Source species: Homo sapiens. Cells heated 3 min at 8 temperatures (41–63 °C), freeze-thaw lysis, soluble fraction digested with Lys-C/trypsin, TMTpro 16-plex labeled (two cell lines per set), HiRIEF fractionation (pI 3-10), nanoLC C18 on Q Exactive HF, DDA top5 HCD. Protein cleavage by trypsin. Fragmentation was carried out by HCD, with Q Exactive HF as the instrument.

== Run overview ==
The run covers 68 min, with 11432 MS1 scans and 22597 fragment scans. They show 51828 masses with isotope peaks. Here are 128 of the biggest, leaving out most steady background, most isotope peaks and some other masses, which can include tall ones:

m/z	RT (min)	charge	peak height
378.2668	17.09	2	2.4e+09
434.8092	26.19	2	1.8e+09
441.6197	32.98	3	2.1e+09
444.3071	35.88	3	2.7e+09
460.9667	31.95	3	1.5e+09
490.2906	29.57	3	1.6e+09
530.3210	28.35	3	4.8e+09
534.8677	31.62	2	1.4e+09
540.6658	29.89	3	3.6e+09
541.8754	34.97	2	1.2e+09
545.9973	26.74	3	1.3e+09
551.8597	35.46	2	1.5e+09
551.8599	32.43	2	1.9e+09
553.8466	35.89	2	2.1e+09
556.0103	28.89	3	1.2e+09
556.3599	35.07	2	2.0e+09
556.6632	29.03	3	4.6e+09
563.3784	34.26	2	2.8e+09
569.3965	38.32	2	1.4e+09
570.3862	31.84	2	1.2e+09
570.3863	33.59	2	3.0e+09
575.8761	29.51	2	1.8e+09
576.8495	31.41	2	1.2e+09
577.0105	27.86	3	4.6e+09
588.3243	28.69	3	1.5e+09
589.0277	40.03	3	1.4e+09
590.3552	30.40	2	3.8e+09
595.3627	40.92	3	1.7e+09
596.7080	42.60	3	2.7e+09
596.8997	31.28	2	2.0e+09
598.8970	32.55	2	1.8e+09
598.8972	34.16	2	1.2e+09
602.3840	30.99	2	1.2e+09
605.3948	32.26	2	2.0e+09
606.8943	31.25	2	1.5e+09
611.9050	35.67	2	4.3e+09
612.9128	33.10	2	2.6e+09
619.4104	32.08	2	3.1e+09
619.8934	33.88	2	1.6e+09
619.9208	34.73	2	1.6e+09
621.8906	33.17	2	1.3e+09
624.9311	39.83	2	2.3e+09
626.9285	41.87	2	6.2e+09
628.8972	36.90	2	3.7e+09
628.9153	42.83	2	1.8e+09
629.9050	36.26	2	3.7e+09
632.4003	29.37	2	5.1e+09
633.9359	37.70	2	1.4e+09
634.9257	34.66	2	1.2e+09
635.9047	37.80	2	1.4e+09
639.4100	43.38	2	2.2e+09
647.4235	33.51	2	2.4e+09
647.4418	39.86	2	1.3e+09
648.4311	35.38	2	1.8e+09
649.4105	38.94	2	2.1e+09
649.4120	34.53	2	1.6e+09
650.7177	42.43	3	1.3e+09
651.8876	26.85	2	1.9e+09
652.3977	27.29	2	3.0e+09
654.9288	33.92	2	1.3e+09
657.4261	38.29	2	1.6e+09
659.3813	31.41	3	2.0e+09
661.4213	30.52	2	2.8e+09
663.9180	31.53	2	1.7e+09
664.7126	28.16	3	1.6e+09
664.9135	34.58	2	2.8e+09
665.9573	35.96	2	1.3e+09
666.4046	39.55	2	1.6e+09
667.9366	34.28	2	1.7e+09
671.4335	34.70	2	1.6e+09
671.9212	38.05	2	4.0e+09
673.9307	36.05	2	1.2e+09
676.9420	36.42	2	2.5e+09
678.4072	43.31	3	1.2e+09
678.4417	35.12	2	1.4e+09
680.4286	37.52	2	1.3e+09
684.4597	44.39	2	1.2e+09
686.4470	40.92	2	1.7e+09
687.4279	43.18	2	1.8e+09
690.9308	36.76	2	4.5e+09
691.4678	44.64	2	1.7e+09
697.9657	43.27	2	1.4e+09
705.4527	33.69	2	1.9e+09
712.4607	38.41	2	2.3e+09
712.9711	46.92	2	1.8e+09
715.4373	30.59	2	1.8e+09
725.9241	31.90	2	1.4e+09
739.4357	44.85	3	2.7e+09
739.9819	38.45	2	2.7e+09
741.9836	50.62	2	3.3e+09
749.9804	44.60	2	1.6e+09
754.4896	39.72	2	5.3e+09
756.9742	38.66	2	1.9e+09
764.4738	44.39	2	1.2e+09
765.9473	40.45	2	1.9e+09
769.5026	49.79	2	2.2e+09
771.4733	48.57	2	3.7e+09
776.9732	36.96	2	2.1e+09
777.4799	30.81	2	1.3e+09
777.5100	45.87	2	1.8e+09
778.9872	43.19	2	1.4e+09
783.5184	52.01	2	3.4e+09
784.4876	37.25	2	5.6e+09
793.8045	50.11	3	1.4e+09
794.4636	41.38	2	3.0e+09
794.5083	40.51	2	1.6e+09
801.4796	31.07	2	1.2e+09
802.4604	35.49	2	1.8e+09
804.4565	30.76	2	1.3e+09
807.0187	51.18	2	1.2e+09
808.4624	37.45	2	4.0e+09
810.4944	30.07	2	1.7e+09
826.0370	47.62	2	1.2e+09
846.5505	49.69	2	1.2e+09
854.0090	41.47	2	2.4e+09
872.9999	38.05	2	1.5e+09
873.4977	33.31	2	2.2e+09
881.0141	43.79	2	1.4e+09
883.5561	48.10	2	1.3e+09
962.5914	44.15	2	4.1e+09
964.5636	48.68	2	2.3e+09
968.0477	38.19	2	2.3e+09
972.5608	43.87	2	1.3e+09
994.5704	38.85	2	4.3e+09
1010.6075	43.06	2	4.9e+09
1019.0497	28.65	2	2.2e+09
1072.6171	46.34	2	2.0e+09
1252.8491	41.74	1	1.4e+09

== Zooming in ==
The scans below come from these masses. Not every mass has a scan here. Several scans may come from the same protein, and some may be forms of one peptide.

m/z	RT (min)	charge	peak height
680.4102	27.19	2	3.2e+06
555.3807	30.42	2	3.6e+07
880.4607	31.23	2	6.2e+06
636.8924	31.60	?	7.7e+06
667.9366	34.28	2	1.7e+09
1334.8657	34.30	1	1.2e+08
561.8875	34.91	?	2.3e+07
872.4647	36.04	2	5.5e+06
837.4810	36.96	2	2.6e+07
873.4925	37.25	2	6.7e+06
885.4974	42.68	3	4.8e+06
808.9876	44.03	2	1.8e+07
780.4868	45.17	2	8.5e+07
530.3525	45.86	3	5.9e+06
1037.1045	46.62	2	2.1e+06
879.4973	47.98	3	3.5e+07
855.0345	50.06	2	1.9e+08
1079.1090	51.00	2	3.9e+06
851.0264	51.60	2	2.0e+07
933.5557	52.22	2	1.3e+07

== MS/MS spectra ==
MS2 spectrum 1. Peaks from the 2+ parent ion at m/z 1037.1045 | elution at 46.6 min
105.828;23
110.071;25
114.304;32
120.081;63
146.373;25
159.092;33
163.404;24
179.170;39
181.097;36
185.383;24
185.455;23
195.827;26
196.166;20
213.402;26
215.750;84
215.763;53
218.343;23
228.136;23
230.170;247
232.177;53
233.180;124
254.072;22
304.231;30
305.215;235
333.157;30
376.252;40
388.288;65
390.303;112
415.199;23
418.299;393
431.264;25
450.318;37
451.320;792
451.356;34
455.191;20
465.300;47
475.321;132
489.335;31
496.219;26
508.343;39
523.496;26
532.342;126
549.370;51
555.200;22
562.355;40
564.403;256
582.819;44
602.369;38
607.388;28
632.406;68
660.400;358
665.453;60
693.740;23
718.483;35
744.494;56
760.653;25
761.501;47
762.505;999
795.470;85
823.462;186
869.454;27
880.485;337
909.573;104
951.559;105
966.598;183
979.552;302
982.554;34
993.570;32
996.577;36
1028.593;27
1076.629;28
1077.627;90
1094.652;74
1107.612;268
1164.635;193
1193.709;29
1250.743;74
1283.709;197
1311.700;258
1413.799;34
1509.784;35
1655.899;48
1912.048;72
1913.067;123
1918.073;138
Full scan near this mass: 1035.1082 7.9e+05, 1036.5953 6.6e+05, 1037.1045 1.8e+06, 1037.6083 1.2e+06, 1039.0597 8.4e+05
Interpretation: (+304.21)-LGGQYGVQGFPTIK(+304.21)
Confidence: 99%
From: Protein disulfide-isomerase A6 (PDIA6, Q15084)
Fragment annotation: 120.08 = F immonium | 228.14 = int(VQ) | 305.22 = tag ion | 333.16 = int(QGF) | 390.30 = a1 | 418.30 = b1 | 451.32 = y1 | 475.32 = b2 | 532.34 = b3 | 564.40 = y2 | 632.41 = a4 | 660.40 = b4 | 665.45 = y3 | 744.49 = y4-H2O | 762.51 = y4 | 795.47 = a5 | 823.46 = b5 | 880.49 = b6 | 909.57 = y5 | 951.56 = a7 | 966.60 = y6 | 979.55 = b7 | 1028.59 = prec-NH3²⁺ | 1077.63 = y7-NH3 | 1094.65 = y7 | 1107.61 = b8 | 1164.64 = b9 | 1250.74 = y9 | 1283.71 = a10 | 1311.70 = b10 | 1413.80 = y10 | 1655.90 = y13

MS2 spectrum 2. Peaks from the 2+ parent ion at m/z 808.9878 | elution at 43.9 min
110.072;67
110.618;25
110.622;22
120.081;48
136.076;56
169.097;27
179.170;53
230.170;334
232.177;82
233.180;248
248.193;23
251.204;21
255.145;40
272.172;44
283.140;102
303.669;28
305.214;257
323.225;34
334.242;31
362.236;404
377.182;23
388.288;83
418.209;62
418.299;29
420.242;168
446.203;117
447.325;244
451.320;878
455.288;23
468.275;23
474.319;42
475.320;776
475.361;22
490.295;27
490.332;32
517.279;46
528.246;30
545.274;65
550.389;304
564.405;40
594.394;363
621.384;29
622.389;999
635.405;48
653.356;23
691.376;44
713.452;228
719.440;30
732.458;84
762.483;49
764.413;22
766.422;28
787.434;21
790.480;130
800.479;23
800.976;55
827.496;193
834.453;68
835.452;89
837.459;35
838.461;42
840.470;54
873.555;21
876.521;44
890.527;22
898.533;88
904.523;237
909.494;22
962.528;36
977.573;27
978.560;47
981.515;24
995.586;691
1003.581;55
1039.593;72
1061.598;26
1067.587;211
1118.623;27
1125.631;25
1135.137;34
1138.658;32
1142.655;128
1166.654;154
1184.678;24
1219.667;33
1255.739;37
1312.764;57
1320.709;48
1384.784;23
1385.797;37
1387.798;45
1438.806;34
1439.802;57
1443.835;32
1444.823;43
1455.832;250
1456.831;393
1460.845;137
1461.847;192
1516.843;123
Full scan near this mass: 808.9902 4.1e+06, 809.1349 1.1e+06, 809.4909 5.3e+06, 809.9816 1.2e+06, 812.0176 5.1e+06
Interpretation: (+304.21)-GLFPANYVK(+304.21)
Confidence: 98%
From: Hematopoietic lineage cell-specific protein (HCLS1, P14317) (or a close relative)
Fragment annotation: 120.08 = F immonium | 136.08 = Y immonium | 169.10 = int(PA) | 283.14 = int(PAN) | 305.21 = tag ion | 334.24 = a1 | 362.24 = b1 | 377.18 = int(NYV) | 446.20 = int(PANY) | 447.33 = a2 | 451.32 = y1 | 475.32 = b2 | 545.27 = int(PANYV) | 550.39 = y2 | 594.39 = a3 | 622.39 = b3 | 713.45 = y3 | 719.44 = b4 | 762.48 = a5 | 790.48 = b5 | 800.48 = prec-NH3²⁺ | 827.50 = y4 | 898.53 = y5 | 904.52 = b6 | 978.56 = y6-NH3 | 995.59 = y6 | 1039.59 = a7 | 1067.59 = b7 | 1125.63 = y7-NH3 | 1138.66 = a8 | 1142.66 = y7 | 1166.65 = b8 | 1255.74 = y8

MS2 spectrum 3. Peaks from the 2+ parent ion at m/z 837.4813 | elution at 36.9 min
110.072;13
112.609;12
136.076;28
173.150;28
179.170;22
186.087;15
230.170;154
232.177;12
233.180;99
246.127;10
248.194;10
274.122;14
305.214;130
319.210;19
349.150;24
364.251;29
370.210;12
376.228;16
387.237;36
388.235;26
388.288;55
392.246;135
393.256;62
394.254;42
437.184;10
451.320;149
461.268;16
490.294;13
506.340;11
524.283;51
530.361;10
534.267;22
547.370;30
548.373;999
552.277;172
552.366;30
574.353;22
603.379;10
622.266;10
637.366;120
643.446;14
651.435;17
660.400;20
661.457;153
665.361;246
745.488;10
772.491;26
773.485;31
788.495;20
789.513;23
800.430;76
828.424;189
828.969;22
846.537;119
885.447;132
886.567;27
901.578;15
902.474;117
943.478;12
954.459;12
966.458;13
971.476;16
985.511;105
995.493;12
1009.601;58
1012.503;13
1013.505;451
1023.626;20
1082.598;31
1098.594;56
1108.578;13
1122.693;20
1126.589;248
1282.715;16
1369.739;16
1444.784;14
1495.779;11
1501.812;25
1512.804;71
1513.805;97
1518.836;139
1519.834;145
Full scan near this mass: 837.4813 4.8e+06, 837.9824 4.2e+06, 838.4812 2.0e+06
Interpretation: (+304.21)-SC(+57.02)LYGQLPK(+304.21)
Confidence: 99%
From: Glutathione S-transferase P (GSTP1, P09211)
Fragment annotation: 136.08 = Y immonium | 186.09 = int(GQ) | 246.13 = int(C(+57.02)L-CO) | 274.12 = int(C(+57.02)L) | 305.21 = tag ion | 349.15 = int(YGQ) | 364.25 = a1 | 392.25 = b1 | 437.18 = int(C(+57.02)LY) | 451.32 = y1 | 524.28 = a2 | 530.36 = y2-H2O | 534.27 = b2-H2O | 548.37 = y2 | 552.28 = b2 | 637.37 = a3 | 643.45 = y3-H2O | 661.46 = y3 | 665.36 = b3 | 772.49 = y4-NH3 | 789.51 = y4 | 800.43 = a4 | 828.42 = b4 | 828.97 = prec-NH3²⁺ | 846.54 = y5 | 885.45 = b5 | 985.51 = a6 | 995.49 = b6-H2O | 1009.60 = y6 | 1013.51 = b6 | 1098.59 = a7 | 1108.58 = b7-H2O | 1122.69 = y7 | 1126.59 = b7 | 1282.72 = y8

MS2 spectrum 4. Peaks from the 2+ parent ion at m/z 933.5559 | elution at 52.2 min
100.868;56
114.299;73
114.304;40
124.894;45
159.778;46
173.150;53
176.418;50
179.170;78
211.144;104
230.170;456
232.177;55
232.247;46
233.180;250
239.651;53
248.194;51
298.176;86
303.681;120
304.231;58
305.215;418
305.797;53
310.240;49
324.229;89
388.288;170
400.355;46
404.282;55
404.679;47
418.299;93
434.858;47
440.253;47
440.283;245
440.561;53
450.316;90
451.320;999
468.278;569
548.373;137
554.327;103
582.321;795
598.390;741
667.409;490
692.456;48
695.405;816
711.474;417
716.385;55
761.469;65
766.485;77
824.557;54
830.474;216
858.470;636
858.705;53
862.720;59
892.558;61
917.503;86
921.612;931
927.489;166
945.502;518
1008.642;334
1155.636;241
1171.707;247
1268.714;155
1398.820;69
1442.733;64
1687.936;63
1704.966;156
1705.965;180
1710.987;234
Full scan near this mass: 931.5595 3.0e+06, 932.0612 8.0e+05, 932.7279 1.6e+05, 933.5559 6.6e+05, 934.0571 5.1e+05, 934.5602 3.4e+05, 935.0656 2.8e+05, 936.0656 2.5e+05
Interpretation: (+304.21)-YNIYSPLLFK(+304.21)
Confidence: 99%
From: Elongator complex protein 4 (ELP4, Q96EB1)
Fragment annotation: 211.14 = int(PL) | 298.18 = int(SPL) | 305.22 = tag ion | 324.23 = int(PLL) | 440.28 = a1 | 451.32 = y1 | 468.28 = b1 | 554.33 = a2 | 582.32 = b2 | 598.39 = y2 | 667.41 = a3 | 695.41 = b3 | 711.47 = y3 | 824.56 = y4 | 830.47 = a4 | 858.47 = b4 | 917.50 = a5 | 921.61 = y5 | 927.49 = b5-H2O | 945.50 = b5 | 1008.64 = y6 | 1155.64 = b7 | 1171.71 = y7 | 1268.71 = b8

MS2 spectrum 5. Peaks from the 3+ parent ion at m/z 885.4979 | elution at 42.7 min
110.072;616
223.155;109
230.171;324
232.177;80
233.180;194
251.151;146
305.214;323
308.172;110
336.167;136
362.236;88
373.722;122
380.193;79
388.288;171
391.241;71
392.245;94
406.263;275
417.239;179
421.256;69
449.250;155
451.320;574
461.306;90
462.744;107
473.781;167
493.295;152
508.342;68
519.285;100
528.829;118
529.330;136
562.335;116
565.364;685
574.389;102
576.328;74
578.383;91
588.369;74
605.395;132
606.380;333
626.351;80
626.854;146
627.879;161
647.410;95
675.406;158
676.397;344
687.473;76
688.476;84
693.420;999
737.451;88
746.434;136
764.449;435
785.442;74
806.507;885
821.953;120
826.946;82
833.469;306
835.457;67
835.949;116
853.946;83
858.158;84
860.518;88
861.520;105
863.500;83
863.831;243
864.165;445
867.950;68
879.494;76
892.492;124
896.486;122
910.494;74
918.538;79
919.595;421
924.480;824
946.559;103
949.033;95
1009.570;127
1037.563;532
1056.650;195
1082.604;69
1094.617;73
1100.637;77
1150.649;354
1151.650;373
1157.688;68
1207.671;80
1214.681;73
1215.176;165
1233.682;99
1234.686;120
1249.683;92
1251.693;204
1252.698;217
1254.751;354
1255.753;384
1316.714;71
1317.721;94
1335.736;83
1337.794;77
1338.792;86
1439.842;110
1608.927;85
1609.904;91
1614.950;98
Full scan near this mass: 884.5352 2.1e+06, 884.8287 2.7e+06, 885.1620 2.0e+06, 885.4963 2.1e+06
Interpretation: (+304.21)-TSLSAC(+57.02)IITM(+15.99)PTHLIQNK(+304.21) with an M+2 precursor
Confidence: 99%
From: Elongator complex protein 4 (ELP4, Q96EB1)
Fragment annotation: 110.07 = H immonium | 223.16 = int(HL-CO) | 251.15 = int(HL) | 305.21 = tag ion | 336.17 = int(PTH) | 406.26 = b1 | 449.25 = int(PTHL) | 451.32 = y1 | 493.30 = b2 | 528.83 = y6²⁺ | 529.33 = y6²⁺+i | 562.34 = int(PTHLI) | 565.36 = y2 | 578.38 = a3 | 588.37 = b3-H2O | 606.38 = b3 | 627.88 = y8²⁺ | 675.41 = b4-H2O | 676.40 = y3-NH3 | 746.43 = b5-H2O | 764.45 = b5 | 806.51 = y4 | 863.50 = prec-CH4SO³⁺ | 863.83 = prec-CH4SO³⁺+i | 864.17 = prec-CH4SO³⁺+2i | 896.49 = a6 | 919.60 = y5 | 924.48 = b6 | 1009.57 = a7 | 1037.56 = b7 | 1056.65 = y6 | 1150.65 = b8 | 1151.65 = b8+i | 1157.69 = y7 | 1233.68 = b9-H2O | 1234.69 = b9-H2O+i | 1251.69 = b9 | 1252.70 = b9+i | 1254.75 = y8 | 1255.75 = y8+i | 1337.79 = y9-CH4SO | 1338.79 = y9-CH4SO+i

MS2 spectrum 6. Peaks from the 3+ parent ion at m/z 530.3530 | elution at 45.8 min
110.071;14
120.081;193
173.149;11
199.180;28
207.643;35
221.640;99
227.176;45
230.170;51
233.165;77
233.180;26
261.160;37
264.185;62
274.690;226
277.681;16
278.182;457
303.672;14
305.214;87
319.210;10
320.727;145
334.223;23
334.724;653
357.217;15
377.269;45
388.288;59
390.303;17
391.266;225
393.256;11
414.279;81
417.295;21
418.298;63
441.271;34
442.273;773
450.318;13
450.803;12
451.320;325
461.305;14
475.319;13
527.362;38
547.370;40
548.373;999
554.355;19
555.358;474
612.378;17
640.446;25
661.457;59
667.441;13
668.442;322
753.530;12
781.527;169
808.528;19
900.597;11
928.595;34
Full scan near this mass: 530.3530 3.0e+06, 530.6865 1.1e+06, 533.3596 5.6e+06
Interpretation: (+304.21)-HLIILFPK(+304.21)
Confidence: 45%
Could also be: (+304.21)-HLIILPFK(+304.21) 30%
Fragment annotation, taking the likeliest candidate: 110.07 = H immonium | 120.08 = F immonium | 199.18 = int(LI-CO) | 221.64 = b1²⁺ | 227.18 = int(LI) | 233.17 = int(LF-CO) | 261.16 = int(LF) | 274.69 = y2²⁺ | 278.18 = b2²⁺ | 305.21 = tag ion | 334.72 = b3²⁺ | 391.27 = b4²⁺ | 414.28 = a1 | 442.27 = b1 | 451.32 = y1 | 461.31 = y5²⁺ | 527.36 = a2 | 548.37 = y2 | 555.36 = b2 | 640.45 = a3 | 668.44 = b3 | 753.53 = a4 | 781.53 = b4 | 808.53 = y4

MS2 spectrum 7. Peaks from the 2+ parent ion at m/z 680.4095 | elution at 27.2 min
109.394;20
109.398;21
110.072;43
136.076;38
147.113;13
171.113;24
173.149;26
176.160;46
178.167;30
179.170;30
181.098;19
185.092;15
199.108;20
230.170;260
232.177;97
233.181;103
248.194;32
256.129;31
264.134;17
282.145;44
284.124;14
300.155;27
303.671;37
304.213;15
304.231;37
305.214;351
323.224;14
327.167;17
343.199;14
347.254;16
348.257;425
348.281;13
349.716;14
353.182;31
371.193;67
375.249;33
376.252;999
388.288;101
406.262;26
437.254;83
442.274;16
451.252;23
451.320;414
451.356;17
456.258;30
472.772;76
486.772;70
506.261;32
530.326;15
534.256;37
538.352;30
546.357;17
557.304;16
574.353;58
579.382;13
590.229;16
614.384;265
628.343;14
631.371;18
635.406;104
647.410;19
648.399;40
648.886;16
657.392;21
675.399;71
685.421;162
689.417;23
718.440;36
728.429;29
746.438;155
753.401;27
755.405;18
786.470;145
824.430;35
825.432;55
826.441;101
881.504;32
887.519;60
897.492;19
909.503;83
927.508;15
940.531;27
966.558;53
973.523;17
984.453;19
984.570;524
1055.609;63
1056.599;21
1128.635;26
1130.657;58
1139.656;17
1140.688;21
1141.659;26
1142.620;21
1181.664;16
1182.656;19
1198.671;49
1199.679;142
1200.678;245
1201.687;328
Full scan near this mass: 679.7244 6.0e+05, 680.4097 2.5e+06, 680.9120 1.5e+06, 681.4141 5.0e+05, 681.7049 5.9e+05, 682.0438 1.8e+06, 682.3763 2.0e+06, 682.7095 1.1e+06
Interpretation: (+304.21)-APTTAYK(+304.21)
Confidence: 99%
From: Hematopoietic lineage cell-specific protein (HCLS1, P14317)
Fragment annotation: 136.08 = Y immonium | 171.11 = int(PT-CO) | 181.10 = int(PT-H2O) | 199.11 = int(PT) | 282.15 = int(PTT-H2O) | 300.16 = int(PTT) | 305.21 = tag ion | 348.26 = a1 | 371.19 = int(PTTA) | 376.25 = b1 | 451.32 = y1 | 534.26 = int(PTTAY) | 546.36 = a3 | 574.35 = b3 | 614.38 = y2 | 647.41 = a4 | 657.39 = b4-H2O | 675.40 = b4 | 685.42 = y3 | 718.44 = a5 | 728.43 = b5-H2O | 746.44 = b5 | 786.47 = y4 | 881.50 = a6 | 887.52 = y5 | 909.50 = b6 | 966.56 = y6-H2O | 984.57 = y6

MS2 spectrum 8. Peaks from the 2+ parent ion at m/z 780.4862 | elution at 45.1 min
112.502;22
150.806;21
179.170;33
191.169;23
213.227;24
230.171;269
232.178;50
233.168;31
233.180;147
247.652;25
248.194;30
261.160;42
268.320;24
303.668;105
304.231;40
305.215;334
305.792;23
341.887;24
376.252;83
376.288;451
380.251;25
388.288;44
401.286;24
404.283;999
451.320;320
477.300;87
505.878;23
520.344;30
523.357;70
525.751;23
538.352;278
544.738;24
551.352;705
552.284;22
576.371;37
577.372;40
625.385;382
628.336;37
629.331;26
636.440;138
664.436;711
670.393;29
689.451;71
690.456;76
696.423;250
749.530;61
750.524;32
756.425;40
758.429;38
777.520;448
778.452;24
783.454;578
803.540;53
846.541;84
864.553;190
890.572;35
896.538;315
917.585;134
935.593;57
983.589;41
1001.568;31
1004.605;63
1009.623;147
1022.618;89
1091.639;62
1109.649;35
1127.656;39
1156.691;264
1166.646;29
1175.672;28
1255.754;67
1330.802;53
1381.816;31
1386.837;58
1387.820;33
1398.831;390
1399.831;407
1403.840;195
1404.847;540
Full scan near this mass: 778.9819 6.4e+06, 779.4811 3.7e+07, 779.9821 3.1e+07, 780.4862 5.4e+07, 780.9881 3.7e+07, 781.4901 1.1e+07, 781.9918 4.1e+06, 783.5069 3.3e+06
Interpretation: (+304.21)-VFLISASSK(+304.21)
Confidence: 99%
From: Ran-binding protein 3 (RANBP3, Q9H6Z4)
Fragment annotation: 261.16 = int(FL) | 305.22 = tag ion | 376.29 = a1 | 404.28 = b1 | 451.32 = y1 | 520.34 = y2-H2O | 523.36 = a2 | 538.35 = y2 | 551.35 = b2 | 625.39 = y3 | 636.44 = a3 | 664.44 = b3 | 696.42 = y4 | 749.53 = a4 | 777.52 = b4 | 783.45 = y5 | 846.54 = b5-H2O | 864.55 = b5 | 896.54 = y6 | 917.59 = b6-H2O | 935.59 = b6 | 1004.61 = b7-H2O | 1009.62 = y7 | 1022.62 = b7 | 1091.64 = b8-H2O | 1109.65 = b8 | 1156.69 = y8

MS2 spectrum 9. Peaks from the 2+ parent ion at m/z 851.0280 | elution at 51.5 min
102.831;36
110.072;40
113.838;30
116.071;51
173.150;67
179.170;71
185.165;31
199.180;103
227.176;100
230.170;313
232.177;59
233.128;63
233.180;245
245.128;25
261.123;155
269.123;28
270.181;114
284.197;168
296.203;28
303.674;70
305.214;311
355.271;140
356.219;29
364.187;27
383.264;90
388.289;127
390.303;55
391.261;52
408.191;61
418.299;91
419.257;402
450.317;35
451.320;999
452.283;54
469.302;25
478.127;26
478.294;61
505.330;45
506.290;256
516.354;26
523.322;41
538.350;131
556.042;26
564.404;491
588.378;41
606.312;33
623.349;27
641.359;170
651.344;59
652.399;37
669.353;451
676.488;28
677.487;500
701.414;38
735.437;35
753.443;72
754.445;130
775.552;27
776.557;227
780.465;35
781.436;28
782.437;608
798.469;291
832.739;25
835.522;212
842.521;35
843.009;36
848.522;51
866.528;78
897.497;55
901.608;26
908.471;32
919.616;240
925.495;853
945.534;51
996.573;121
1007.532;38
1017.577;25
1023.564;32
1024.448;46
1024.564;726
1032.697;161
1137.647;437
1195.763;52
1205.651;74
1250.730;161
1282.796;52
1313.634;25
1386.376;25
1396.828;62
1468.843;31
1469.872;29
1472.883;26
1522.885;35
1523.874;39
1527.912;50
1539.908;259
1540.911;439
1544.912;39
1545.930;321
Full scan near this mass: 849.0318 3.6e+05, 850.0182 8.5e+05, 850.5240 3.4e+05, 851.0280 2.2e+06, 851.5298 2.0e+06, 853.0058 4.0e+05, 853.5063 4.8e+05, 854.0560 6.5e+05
Interpretation: (+304.21)-NSYLE(+14.02)VLLK(+304.21)
Confidence: 90%
From: Protein disulfide-isomerase A6 (PDIA6, Q15084)
Fragment annotation: 199.18 = int(LL-CO) | 227.18 = int(LL) | 305.21 = tag ion | 356.22 = int(LE(+14.02)V) | 364.19 = int(SYL) | 391.26 = a1 | 419.26 = b1 | 451.32 = y1 | 469.30 = int(LE(+14.02)VL) | 478.29 = a2 | 506.29 = b2 | 564.40 = y2 | 641.36 = a3 | 651.34 = b3-H2O | 669.35 = b3 | 677.49 = y3 | 754.45 = a4 | 776.56 = y4 | 782.44 = b4 | 897.50 = a5 | 901.61 = y5-H2O | 908.47 = b5-NH3 | 919.62 = y5 | 925.50 = b5 | 996.57 = a6 | 1007.53 = b6-NH3 | 1024.56 = b6 | 1032.70 = y6 | 1137.65 = b7 | 1195.76 = y7 | 1250.73 = b8 | 1282.80 = y8

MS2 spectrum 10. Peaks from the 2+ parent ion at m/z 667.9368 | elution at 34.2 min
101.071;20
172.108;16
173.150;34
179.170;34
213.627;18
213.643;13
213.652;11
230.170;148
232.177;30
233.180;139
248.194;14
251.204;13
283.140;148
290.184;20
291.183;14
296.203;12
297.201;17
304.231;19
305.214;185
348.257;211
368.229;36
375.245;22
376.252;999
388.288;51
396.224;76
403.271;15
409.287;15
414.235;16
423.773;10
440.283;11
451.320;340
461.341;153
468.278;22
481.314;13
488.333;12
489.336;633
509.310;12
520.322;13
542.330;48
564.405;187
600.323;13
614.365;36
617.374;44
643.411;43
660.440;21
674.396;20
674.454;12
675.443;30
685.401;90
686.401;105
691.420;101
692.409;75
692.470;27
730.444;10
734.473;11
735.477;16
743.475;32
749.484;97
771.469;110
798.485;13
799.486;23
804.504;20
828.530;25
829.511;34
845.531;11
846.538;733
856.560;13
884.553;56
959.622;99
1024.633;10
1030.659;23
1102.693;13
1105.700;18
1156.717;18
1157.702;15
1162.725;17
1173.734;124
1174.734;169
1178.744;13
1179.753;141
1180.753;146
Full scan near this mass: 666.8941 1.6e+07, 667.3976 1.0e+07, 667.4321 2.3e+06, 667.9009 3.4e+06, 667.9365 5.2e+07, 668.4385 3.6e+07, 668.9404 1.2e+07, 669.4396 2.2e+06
Interpretation: (+304.21)-ALPGQLK(+304.21)
Confidence: 99%
From: Glutathione S-transferase P (GSTP1, P09211)
Fragment annotation: 101.07 = Q immonium | 283.14 = int(PGQ) | 305.21 = tag ion | 348.26 = a1 | 375.25 = y4²⁺ | 376.25 = b1 | 396.22 = int(LPGQ) | 423.77 = y5²⁺ | 451.32 = y1 | 461.34 = a2 | 489.34 = b2 | 564.41 = y2 | 643.41 = b4 | 674.45 = y3-H2O | 675.44 = y3-NH3 | 692.47 = y3 | 743.48 = a5 | 749.48 = y4 | 771.47 = b5 | 829.51 = y5-NH3 | 846.54 = y5 | 856.56 = a6 | 884.55 = b6 | 959.62 = y6

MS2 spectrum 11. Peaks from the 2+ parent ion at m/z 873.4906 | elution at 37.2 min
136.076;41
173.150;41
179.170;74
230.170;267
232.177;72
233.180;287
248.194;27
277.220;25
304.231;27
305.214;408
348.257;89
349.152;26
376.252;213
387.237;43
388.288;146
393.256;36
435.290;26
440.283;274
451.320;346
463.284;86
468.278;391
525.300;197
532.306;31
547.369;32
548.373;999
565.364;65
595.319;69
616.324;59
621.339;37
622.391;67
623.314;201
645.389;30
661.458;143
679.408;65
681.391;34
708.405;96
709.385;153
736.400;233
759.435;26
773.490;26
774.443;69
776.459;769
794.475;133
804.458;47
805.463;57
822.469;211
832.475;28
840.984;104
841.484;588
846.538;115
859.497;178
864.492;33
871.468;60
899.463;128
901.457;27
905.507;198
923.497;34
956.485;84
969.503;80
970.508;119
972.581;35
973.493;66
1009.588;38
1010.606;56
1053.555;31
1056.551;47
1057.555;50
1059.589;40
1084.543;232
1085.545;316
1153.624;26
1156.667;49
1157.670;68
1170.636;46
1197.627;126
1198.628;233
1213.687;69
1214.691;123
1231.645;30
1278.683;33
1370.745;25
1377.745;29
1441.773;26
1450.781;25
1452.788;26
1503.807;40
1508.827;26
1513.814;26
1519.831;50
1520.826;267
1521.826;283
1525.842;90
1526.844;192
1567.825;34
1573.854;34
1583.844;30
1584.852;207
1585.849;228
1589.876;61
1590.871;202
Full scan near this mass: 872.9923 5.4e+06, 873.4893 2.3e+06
Interpretation: (+304.21)-ASC(+57.02)LYGQLPK(+304.21) with an M+1 precursor
Confidence: 85%
From: Glutathione S-transferase P (GSTP1, P09211)
Fragment annotation: 136.08 = Y immonium | 305.21 = tag ion | 348.26 = a1 | 349.15 = int(YGQ) | 376.25 = b1 | 435.29 = a2 | 451.32 = y1 | 463.28 = b2 | 548.37 = y2 | 595.32 = a3 | 623.31 = b3 | 661.46 = y3 | 708.41 = a4 | 736.40 = b4 | 846.54 = y5 | 864.49 = prec-NH3²⁺ | 871.47 = a5 | 899.46 = b5 | 956.49 = b6 | 1056.55 = a7 | 1057.56 = a7+i | 1084.54 = b7 | 1085.55 = b7+i | 1197.63 = b8 | 1198.63 = b8+i

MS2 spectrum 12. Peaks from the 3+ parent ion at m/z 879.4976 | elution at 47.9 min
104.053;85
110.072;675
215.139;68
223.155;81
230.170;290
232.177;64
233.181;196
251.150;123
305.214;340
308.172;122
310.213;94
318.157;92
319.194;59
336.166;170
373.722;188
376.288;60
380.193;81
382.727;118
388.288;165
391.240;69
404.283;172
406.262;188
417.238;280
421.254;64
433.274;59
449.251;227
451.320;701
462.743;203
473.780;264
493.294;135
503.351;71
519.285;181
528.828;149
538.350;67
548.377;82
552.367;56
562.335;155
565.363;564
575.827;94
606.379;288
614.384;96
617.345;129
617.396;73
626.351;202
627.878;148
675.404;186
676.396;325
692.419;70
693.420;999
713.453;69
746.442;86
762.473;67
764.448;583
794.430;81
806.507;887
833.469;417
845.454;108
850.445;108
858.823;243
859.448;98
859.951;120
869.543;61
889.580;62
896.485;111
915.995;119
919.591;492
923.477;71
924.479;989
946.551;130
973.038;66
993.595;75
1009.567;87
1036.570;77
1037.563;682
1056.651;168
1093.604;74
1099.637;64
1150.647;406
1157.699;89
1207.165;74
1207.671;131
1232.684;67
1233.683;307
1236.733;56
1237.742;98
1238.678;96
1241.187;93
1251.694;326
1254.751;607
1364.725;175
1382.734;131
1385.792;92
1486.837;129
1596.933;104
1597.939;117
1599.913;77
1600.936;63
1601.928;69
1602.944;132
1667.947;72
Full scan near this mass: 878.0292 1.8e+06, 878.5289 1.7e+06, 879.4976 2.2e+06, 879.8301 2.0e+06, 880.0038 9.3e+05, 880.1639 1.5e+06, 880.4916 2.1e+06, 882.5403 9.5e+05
Interpretation: (+304.21)-TSLSAC(+57.02)IITMPTHLIQNK(+304.21)
Confidence: 99%
From: Elongator complex protein 4 (ELP4, Q96EB1)
Fragment annotation: 104.05 = M immonium | 110.07 = H immonium | 215.14 = int(IT) | 223.16 = int(HL-CO) | 251.15 = int(HL) | 305.21 = tag ion | 318.16 = int(PTH-H2O) | 336.17 = int(PTH) | 406.26 = b1 | 449.25 = int(PTHL) | 451.32 = y1 | 493.29 = b2 | 528.83 = y6²⁺ | 562.34 = int(PTHLI) | 565.36 = y2 | 606.38 = b3 | 627.88 = y8²⁺ | 675.40 = b4-H2O | 676.40 = y3-NH3 | 746.44 = b5-H2O | 764.45 = b5 | 806.51 = y4 | 850.45 = b13-H2O²⁺ | 859.45 = b13²⁺ | 859.95 = b13²⁺+i | 896.49 = a6 | 916.00 = b14²⁺ | 919.59 = y5 | 924.48 = b6 | 1009.57 = a7 | 1036.57 = b16²⁺ | 1037.56 = b7 | 1056.65 = y6 | 1150.65 = b8 | 1157.70 = y7 | 1233.68 = b9-H2O | 1236.73 = y8-H2O | 1251.69 = b9 | 1254.75 = y8 | 1364.73 = b10-H2O | 1382.73 = b10 | 1385.79 = y9 | 1486.84 = y10 | 1599.91 = y11

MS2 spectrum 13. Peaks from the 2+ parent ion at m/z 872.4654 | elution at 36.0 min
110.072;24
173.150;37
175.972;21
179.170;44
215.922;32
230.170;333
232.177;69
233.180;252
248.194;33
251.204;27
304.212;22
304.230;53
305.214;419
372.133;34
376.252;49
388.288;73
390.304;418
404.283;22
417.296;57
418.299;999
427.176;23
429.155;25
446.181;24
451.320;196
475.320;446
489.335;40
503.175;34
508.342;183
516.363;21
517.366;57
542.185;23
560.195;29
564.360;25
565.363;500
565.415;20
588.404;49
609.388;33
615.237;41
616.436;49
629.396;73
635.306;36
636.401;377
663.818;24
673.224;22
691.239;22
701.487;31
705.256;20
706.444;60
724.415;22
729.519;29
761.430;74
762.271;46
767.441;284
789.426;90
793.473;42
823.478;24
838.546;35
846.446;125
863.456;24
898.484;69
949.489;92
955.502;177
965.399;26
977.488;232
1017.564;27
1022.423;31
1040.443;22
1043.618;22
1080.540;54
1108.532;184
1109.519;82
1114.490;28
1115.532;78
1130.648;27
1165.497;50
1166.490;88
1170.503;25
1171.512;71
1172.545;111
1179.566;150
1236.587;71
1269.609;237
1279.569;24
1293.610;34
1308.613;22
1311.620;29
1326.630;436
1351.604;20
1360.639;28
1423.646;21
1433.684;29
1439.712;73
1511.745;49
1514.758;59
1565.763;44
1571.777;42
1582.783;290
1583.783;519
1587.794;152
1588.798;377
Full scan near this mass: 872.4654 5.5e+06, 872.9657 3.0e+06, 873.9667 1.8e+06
Interpretation: (+304.21)-LGPGC(+57.02)GMMAGGK(+304.21)
Confidence: 99%
From: Elongator complex protein 4 (ELP4, Q96EB1)
Fragment annotation: 305.21 = tag ion | 372.13 = int(GPGC(+57.02)) | 390.30 = a1 | 418.30 = b1 | 451.32 = y1 | 475.32 = b2 | 503.18 = int(PGC(+57.02)GM) | 508.34 = y2 | 565.36 = y3 | 629.40 = b4 | 635.31 = y10²⁺ | 636.40 = y4 | 663.82 = y11²⁺ | 761.43 = a5 | 767.44 = y5 | 789.43 = b5 | 846.45 = b6 | 863.46 = prec-H2O²⁺ | 898.48 = y6 | 949.49 = a7 | 955.50 = y7 | 977.49 = b7 | 1080.54 = a8 | 1108.53 = b8 | 1115.53 = y8 | 1179.57 = b9 | 1236.59 = b10 | 1269.61 = y10 | 1293.61 = b11 | 1326.63 = y11

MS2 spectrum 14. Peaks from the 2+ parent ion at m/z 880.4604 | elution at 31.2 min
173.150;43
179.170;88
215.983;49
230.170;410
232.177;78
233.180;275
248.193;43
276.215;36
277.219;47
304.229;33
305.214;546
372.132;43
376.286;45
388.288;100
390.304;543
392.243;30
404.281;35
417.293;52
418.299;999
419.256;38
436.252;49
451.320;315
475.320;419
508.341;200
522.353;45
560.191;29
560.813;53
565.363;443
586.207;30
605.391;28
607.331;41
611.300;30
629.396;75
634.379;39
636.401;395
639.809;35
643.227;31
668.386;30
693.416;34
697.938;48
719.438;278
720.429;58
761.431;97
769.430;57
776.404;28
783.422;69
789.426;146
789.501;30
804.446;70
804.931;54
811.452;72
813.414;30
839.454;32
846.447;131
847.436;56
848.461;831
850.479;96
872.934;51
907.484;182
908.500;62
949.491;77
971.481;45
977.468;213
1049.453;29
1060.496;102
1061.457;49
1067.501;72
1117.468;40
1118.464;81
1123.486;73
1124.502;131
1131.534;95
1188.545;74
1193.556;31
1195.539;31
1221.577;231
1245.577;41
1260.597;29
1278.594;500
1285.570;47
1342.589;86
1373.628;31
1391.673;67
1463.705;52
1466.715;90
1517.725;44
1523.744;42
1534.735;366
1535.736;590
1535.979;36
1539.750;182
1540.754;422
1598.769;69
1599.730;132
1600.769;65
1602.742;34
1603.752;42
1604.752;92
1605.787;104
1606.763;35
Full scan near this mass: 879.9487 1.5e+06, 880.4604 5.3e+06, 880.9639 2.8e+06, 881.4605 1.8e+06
Compared with scan 13, the neutral mass is about 15.99 Da heavier. The peaks in common include scan 13's b2, b4, b5, b6, y1, y2, y3 and y4. Shifted by that mass: scan 13's y8 to 1131.53.
Interpretation: (+304.21)-LGPGC(+57.02)GMM(+15.99)AGGK(+304.21)
Confidence: 80%
Could also be: (+304.21)-LGPGC(+57.02)GM(+15.99)MAGGK(+304.21) 15%
From: Elongator complex protein 4 (ELP4, Q96EB1)
Fragment annotation, taking the likeliest candidate: 305.21 = tag ion | 372.13 = int(GPGC(+57.02)) | 390.30 = a1 | 418.30 = b1 | 451.32 = y1 | 475.32 = b2 | 508.34 = y2 | 565.36 = y3 | 629.40 = b4 | 636.40 = y4 | 719.44 = y5-CH4SO | 761.43 = a5 | 789.43 = b5 | 846.45 = b6 | 848.46 = prec-CH4SO²⁺ | 850.48 = y6-CH4SO | 1131.53 = y8 | 1188.55 = y9

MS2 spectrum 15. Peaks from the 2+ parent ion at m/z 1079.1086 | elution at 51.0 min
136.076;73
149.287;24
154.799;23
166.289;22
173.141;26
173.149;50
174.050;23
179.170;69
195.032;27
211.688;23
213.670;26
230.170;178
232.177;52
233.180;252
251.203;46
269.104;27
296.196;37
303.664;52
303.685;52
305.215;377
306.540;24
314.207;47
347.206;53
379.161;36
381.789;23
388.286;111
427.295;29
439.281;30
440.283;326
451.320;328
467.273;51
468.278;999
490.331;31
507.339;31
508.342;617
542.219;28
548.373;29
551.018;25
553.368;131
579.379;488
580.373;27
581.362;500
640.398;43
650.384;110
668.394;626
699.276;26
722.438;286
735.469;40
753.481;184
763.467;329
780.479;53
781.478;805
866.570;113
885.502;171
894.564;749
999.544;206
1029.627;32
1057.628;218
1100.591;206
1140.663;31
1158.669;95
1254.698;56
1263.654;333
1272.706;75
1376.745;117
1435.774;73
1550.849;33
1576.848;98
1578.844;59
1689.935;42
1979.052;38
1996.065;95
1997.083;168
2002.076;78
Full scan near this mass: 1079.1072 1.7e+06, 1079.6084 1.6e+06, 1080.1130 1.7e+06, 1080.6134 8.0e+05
Interpretation: (+304.21)-YISLIYTNYE(+14.02)AGK(+304.21)
Confidence: 90%
From: Glutathione S-transferase P (GSTP1, P09211)
Fragment annotation: 136.08 = Y immonium | 296.20 = int(ISL-H2O) | 305.22 = tag ion | 314.21 = int(ISL) | 379.16 = int(YTN) | 427.30 = int(ISLI) | 440.28 = a1 | 451.32 = y1 | 468.28 = b1 | 490.33 = y2-H2O | 508.34 = y2 | 553.37 = a2 | 579.38 = y3 | 581.36 = b2 | 640.40 = a3 | 650.38 = b3-H2O | 668.39 = b3 | 722.44 = y4 | 753.48 = a4 | 763.47 = b4-H2O | 781.48 = b4 | 866.57 = a5 | 885.50 = y5 | 894.56 = b5 | 999.54 = y6 | 1029.63 = a6 | 1057.63 = b6 | 1100.59 = y7 | 1140.66 = b7-H2O | 1158.67 = b7 | 1254.70 = b8-H2O | 1263.65 = y8 | 1272.71 = b8 | 1376.75 = y9 | 1435.77 = b9 | 1550.85 = a10 | 1576.85 = y11 | 1578.84 = b10 | 1689.94 = y12

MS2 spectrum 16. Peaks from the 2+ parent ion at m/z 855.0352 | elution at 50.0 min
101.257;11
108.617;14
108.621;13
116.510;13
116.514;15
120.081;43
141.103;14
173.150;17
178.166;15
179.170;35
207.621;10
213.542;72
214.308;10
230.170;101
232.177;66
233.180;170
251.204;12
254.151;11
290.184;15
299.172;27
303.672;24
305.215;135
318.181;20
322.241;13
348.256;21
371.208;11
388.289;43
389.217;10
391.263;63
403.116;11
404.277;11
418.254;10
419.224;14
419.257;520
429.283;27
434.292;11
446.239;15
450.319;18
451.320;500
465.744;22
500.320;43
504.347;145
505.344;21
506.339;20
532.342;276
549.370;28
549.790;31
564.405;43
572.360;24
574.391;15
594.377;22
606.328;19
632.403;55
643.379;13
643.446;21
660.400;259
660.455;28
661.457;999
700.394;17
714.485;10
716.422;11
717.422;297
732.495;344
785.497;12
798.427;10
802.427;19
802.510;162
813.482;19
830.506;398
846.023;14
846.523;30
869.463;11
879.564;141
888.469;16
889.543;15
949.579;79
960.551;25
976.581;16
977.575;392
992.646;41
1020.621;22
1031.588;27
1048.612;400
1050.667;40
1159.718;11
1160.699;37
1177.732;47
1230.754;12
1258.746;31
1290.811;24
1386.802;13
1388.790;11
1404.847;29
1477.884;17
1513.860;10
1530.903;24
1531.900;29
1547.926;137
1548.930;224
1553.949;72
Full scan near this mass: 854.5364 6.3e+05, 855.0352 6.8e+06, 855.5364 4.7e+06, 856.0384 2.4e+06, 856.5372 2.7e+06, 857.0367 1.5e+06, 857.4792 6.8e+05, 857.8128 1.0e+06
Interpretation: (+304.21)-NIQGLFAPLK(+304.21)
Confidence: 99%
From: Proteasome maturation protein (POMP, Q9Y244)
Fragment annotation: 120.08 = F immonium | 299.17 = int(IQG) | 305.22 = tag ion | 318.18 = int(GLF) | 389.22 = int(GLFA) | 391.26 = a1 | 419.26 = b1 | 434.29 = y1-NH3 | 446.24 = int(QGLF) | 451.32 = y1 | 504.35 = a2 | 532.34 = b2 | 564.41 = y2 | 632.40 = a3 | 643.38 = b3-NH3 | 643.45 = y3-H2O | 660.40 = b3 | 661.46 = y3 | 700.39 = b4-NH3 | 714.49 = y4-H2O | 717.42 = b4 | 732.50 = y4 | 802.51 = a5 | 813.48 = b5-NH3 | 830.51 = b5 | 846.02 = prec-H2O²⁺ | 846.52 = prec-NH3²⁺ | 879.56 = y5 | 949.58 = a6 | 960.55 = b6-NH3 | 977.58 = b6 | 992.65 = y6 | 1020.62 = a7 | 1031.59 = b7-NH3 | 1048.61 = b7 | 1160.70 = y8-NH3 | 1177.73 = y8 | 1230.75 = a9 | 1258.75 = b9 | 1290.81 = y9

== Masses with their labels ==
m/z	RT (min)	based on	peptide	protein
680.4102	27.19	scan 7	(+304.21)-APTTAYK(+304.21)	HCLS1
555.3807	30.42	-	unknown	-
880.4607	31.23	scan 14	(+304.21)-LGPGC(+57.02)GMM(+15.99)AGGK(+304.21) (site uncertain)	ELP4
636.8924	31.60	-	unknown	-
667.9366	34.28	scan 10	(+304.21)-ALPGQLK(+304.21)	GSTP1
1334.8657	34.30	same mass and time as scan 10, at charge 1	(+304.21)-ALPGQLK(+304.21)	GSTP1
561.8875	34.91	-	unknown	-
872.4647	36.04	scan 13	(+304.21)-LGPGC(+57.02)GMMAGGK(+304.21)	ELP4
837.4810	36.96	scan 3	(+304.21)-SC(+57.02)LYGQLPK(+304.21)	GSTP1
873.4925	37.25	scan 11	(+304.21)-ASC(+57.02)LYGQLPK(+304.21) with an M+1 precursor	GSTP1
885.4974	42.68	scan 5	(+304.21)-TSLSAC(+57.02)IITM(+15.99)PTHLIQNK(+304.21) with an M+2 precursor	ELP4
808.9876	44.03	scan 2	(+304.21)-GLFPANYVK(+304.21)	HCLS1 (or a close relative)
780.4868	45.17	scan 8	(+304.21)-VFLISASSK(+304.21)	RANBP3
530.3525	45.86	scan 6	(+304.21)-HLIILFPK(+304.21) (only a guess)	-
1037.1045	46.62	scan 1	(+304.21)-LGGQYGVQGFPTIK(+304.21)	PDIA6
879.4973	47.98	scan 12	(+304.21)-TSLSAC(+57.02)IITMPTHLIQNK(+304.21)	ELP4
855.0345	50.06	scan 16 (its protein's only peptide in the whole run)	(+304.21)-NIQGLFAPLK(+304.21)	POMP (rests on one peptide)
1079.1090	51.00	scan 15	(+304.21)-YISLIYTNYE(+14.02)AGK(+304.21)	GSTP1
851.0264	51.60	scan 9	(+304.21)-NSYLE(+14.02)VLLK(+304.21)	PDIA6
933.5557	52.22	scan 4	(+304.21)-YNIYSPLLFK(+304.21)	ELP4

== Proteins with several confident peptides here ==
- Scans 1 and 9: 2 peptides of Protein disulfide-isomerase A6 (PDIA6, Q15084). These scans cover residues 89-102 and 314-322 of its 440 residues.
- Scans 2 and 7: 2 peptides of Hematopoietic lineage cell-specific protein (HCLS1, P14317). These scans cover residues 217-223 and 475-483 of its 486 residues. 1 of the peptides could also come from a close relative.
- Scans 3, 10, 11 and 15: 4 peptides of Glutathione S-transferase P (GSTP1, P09211). These scans cover residues 46-55, 104-116 and 122-128 of its 210 residues.
- Scans 4, 5, 12, 13 and 14: 3 peptides of Elongator complex protein 4 (ELP4, Q96EB1). These scans cover residues 91-100, 294-311 and 408-419 of its 424 residues.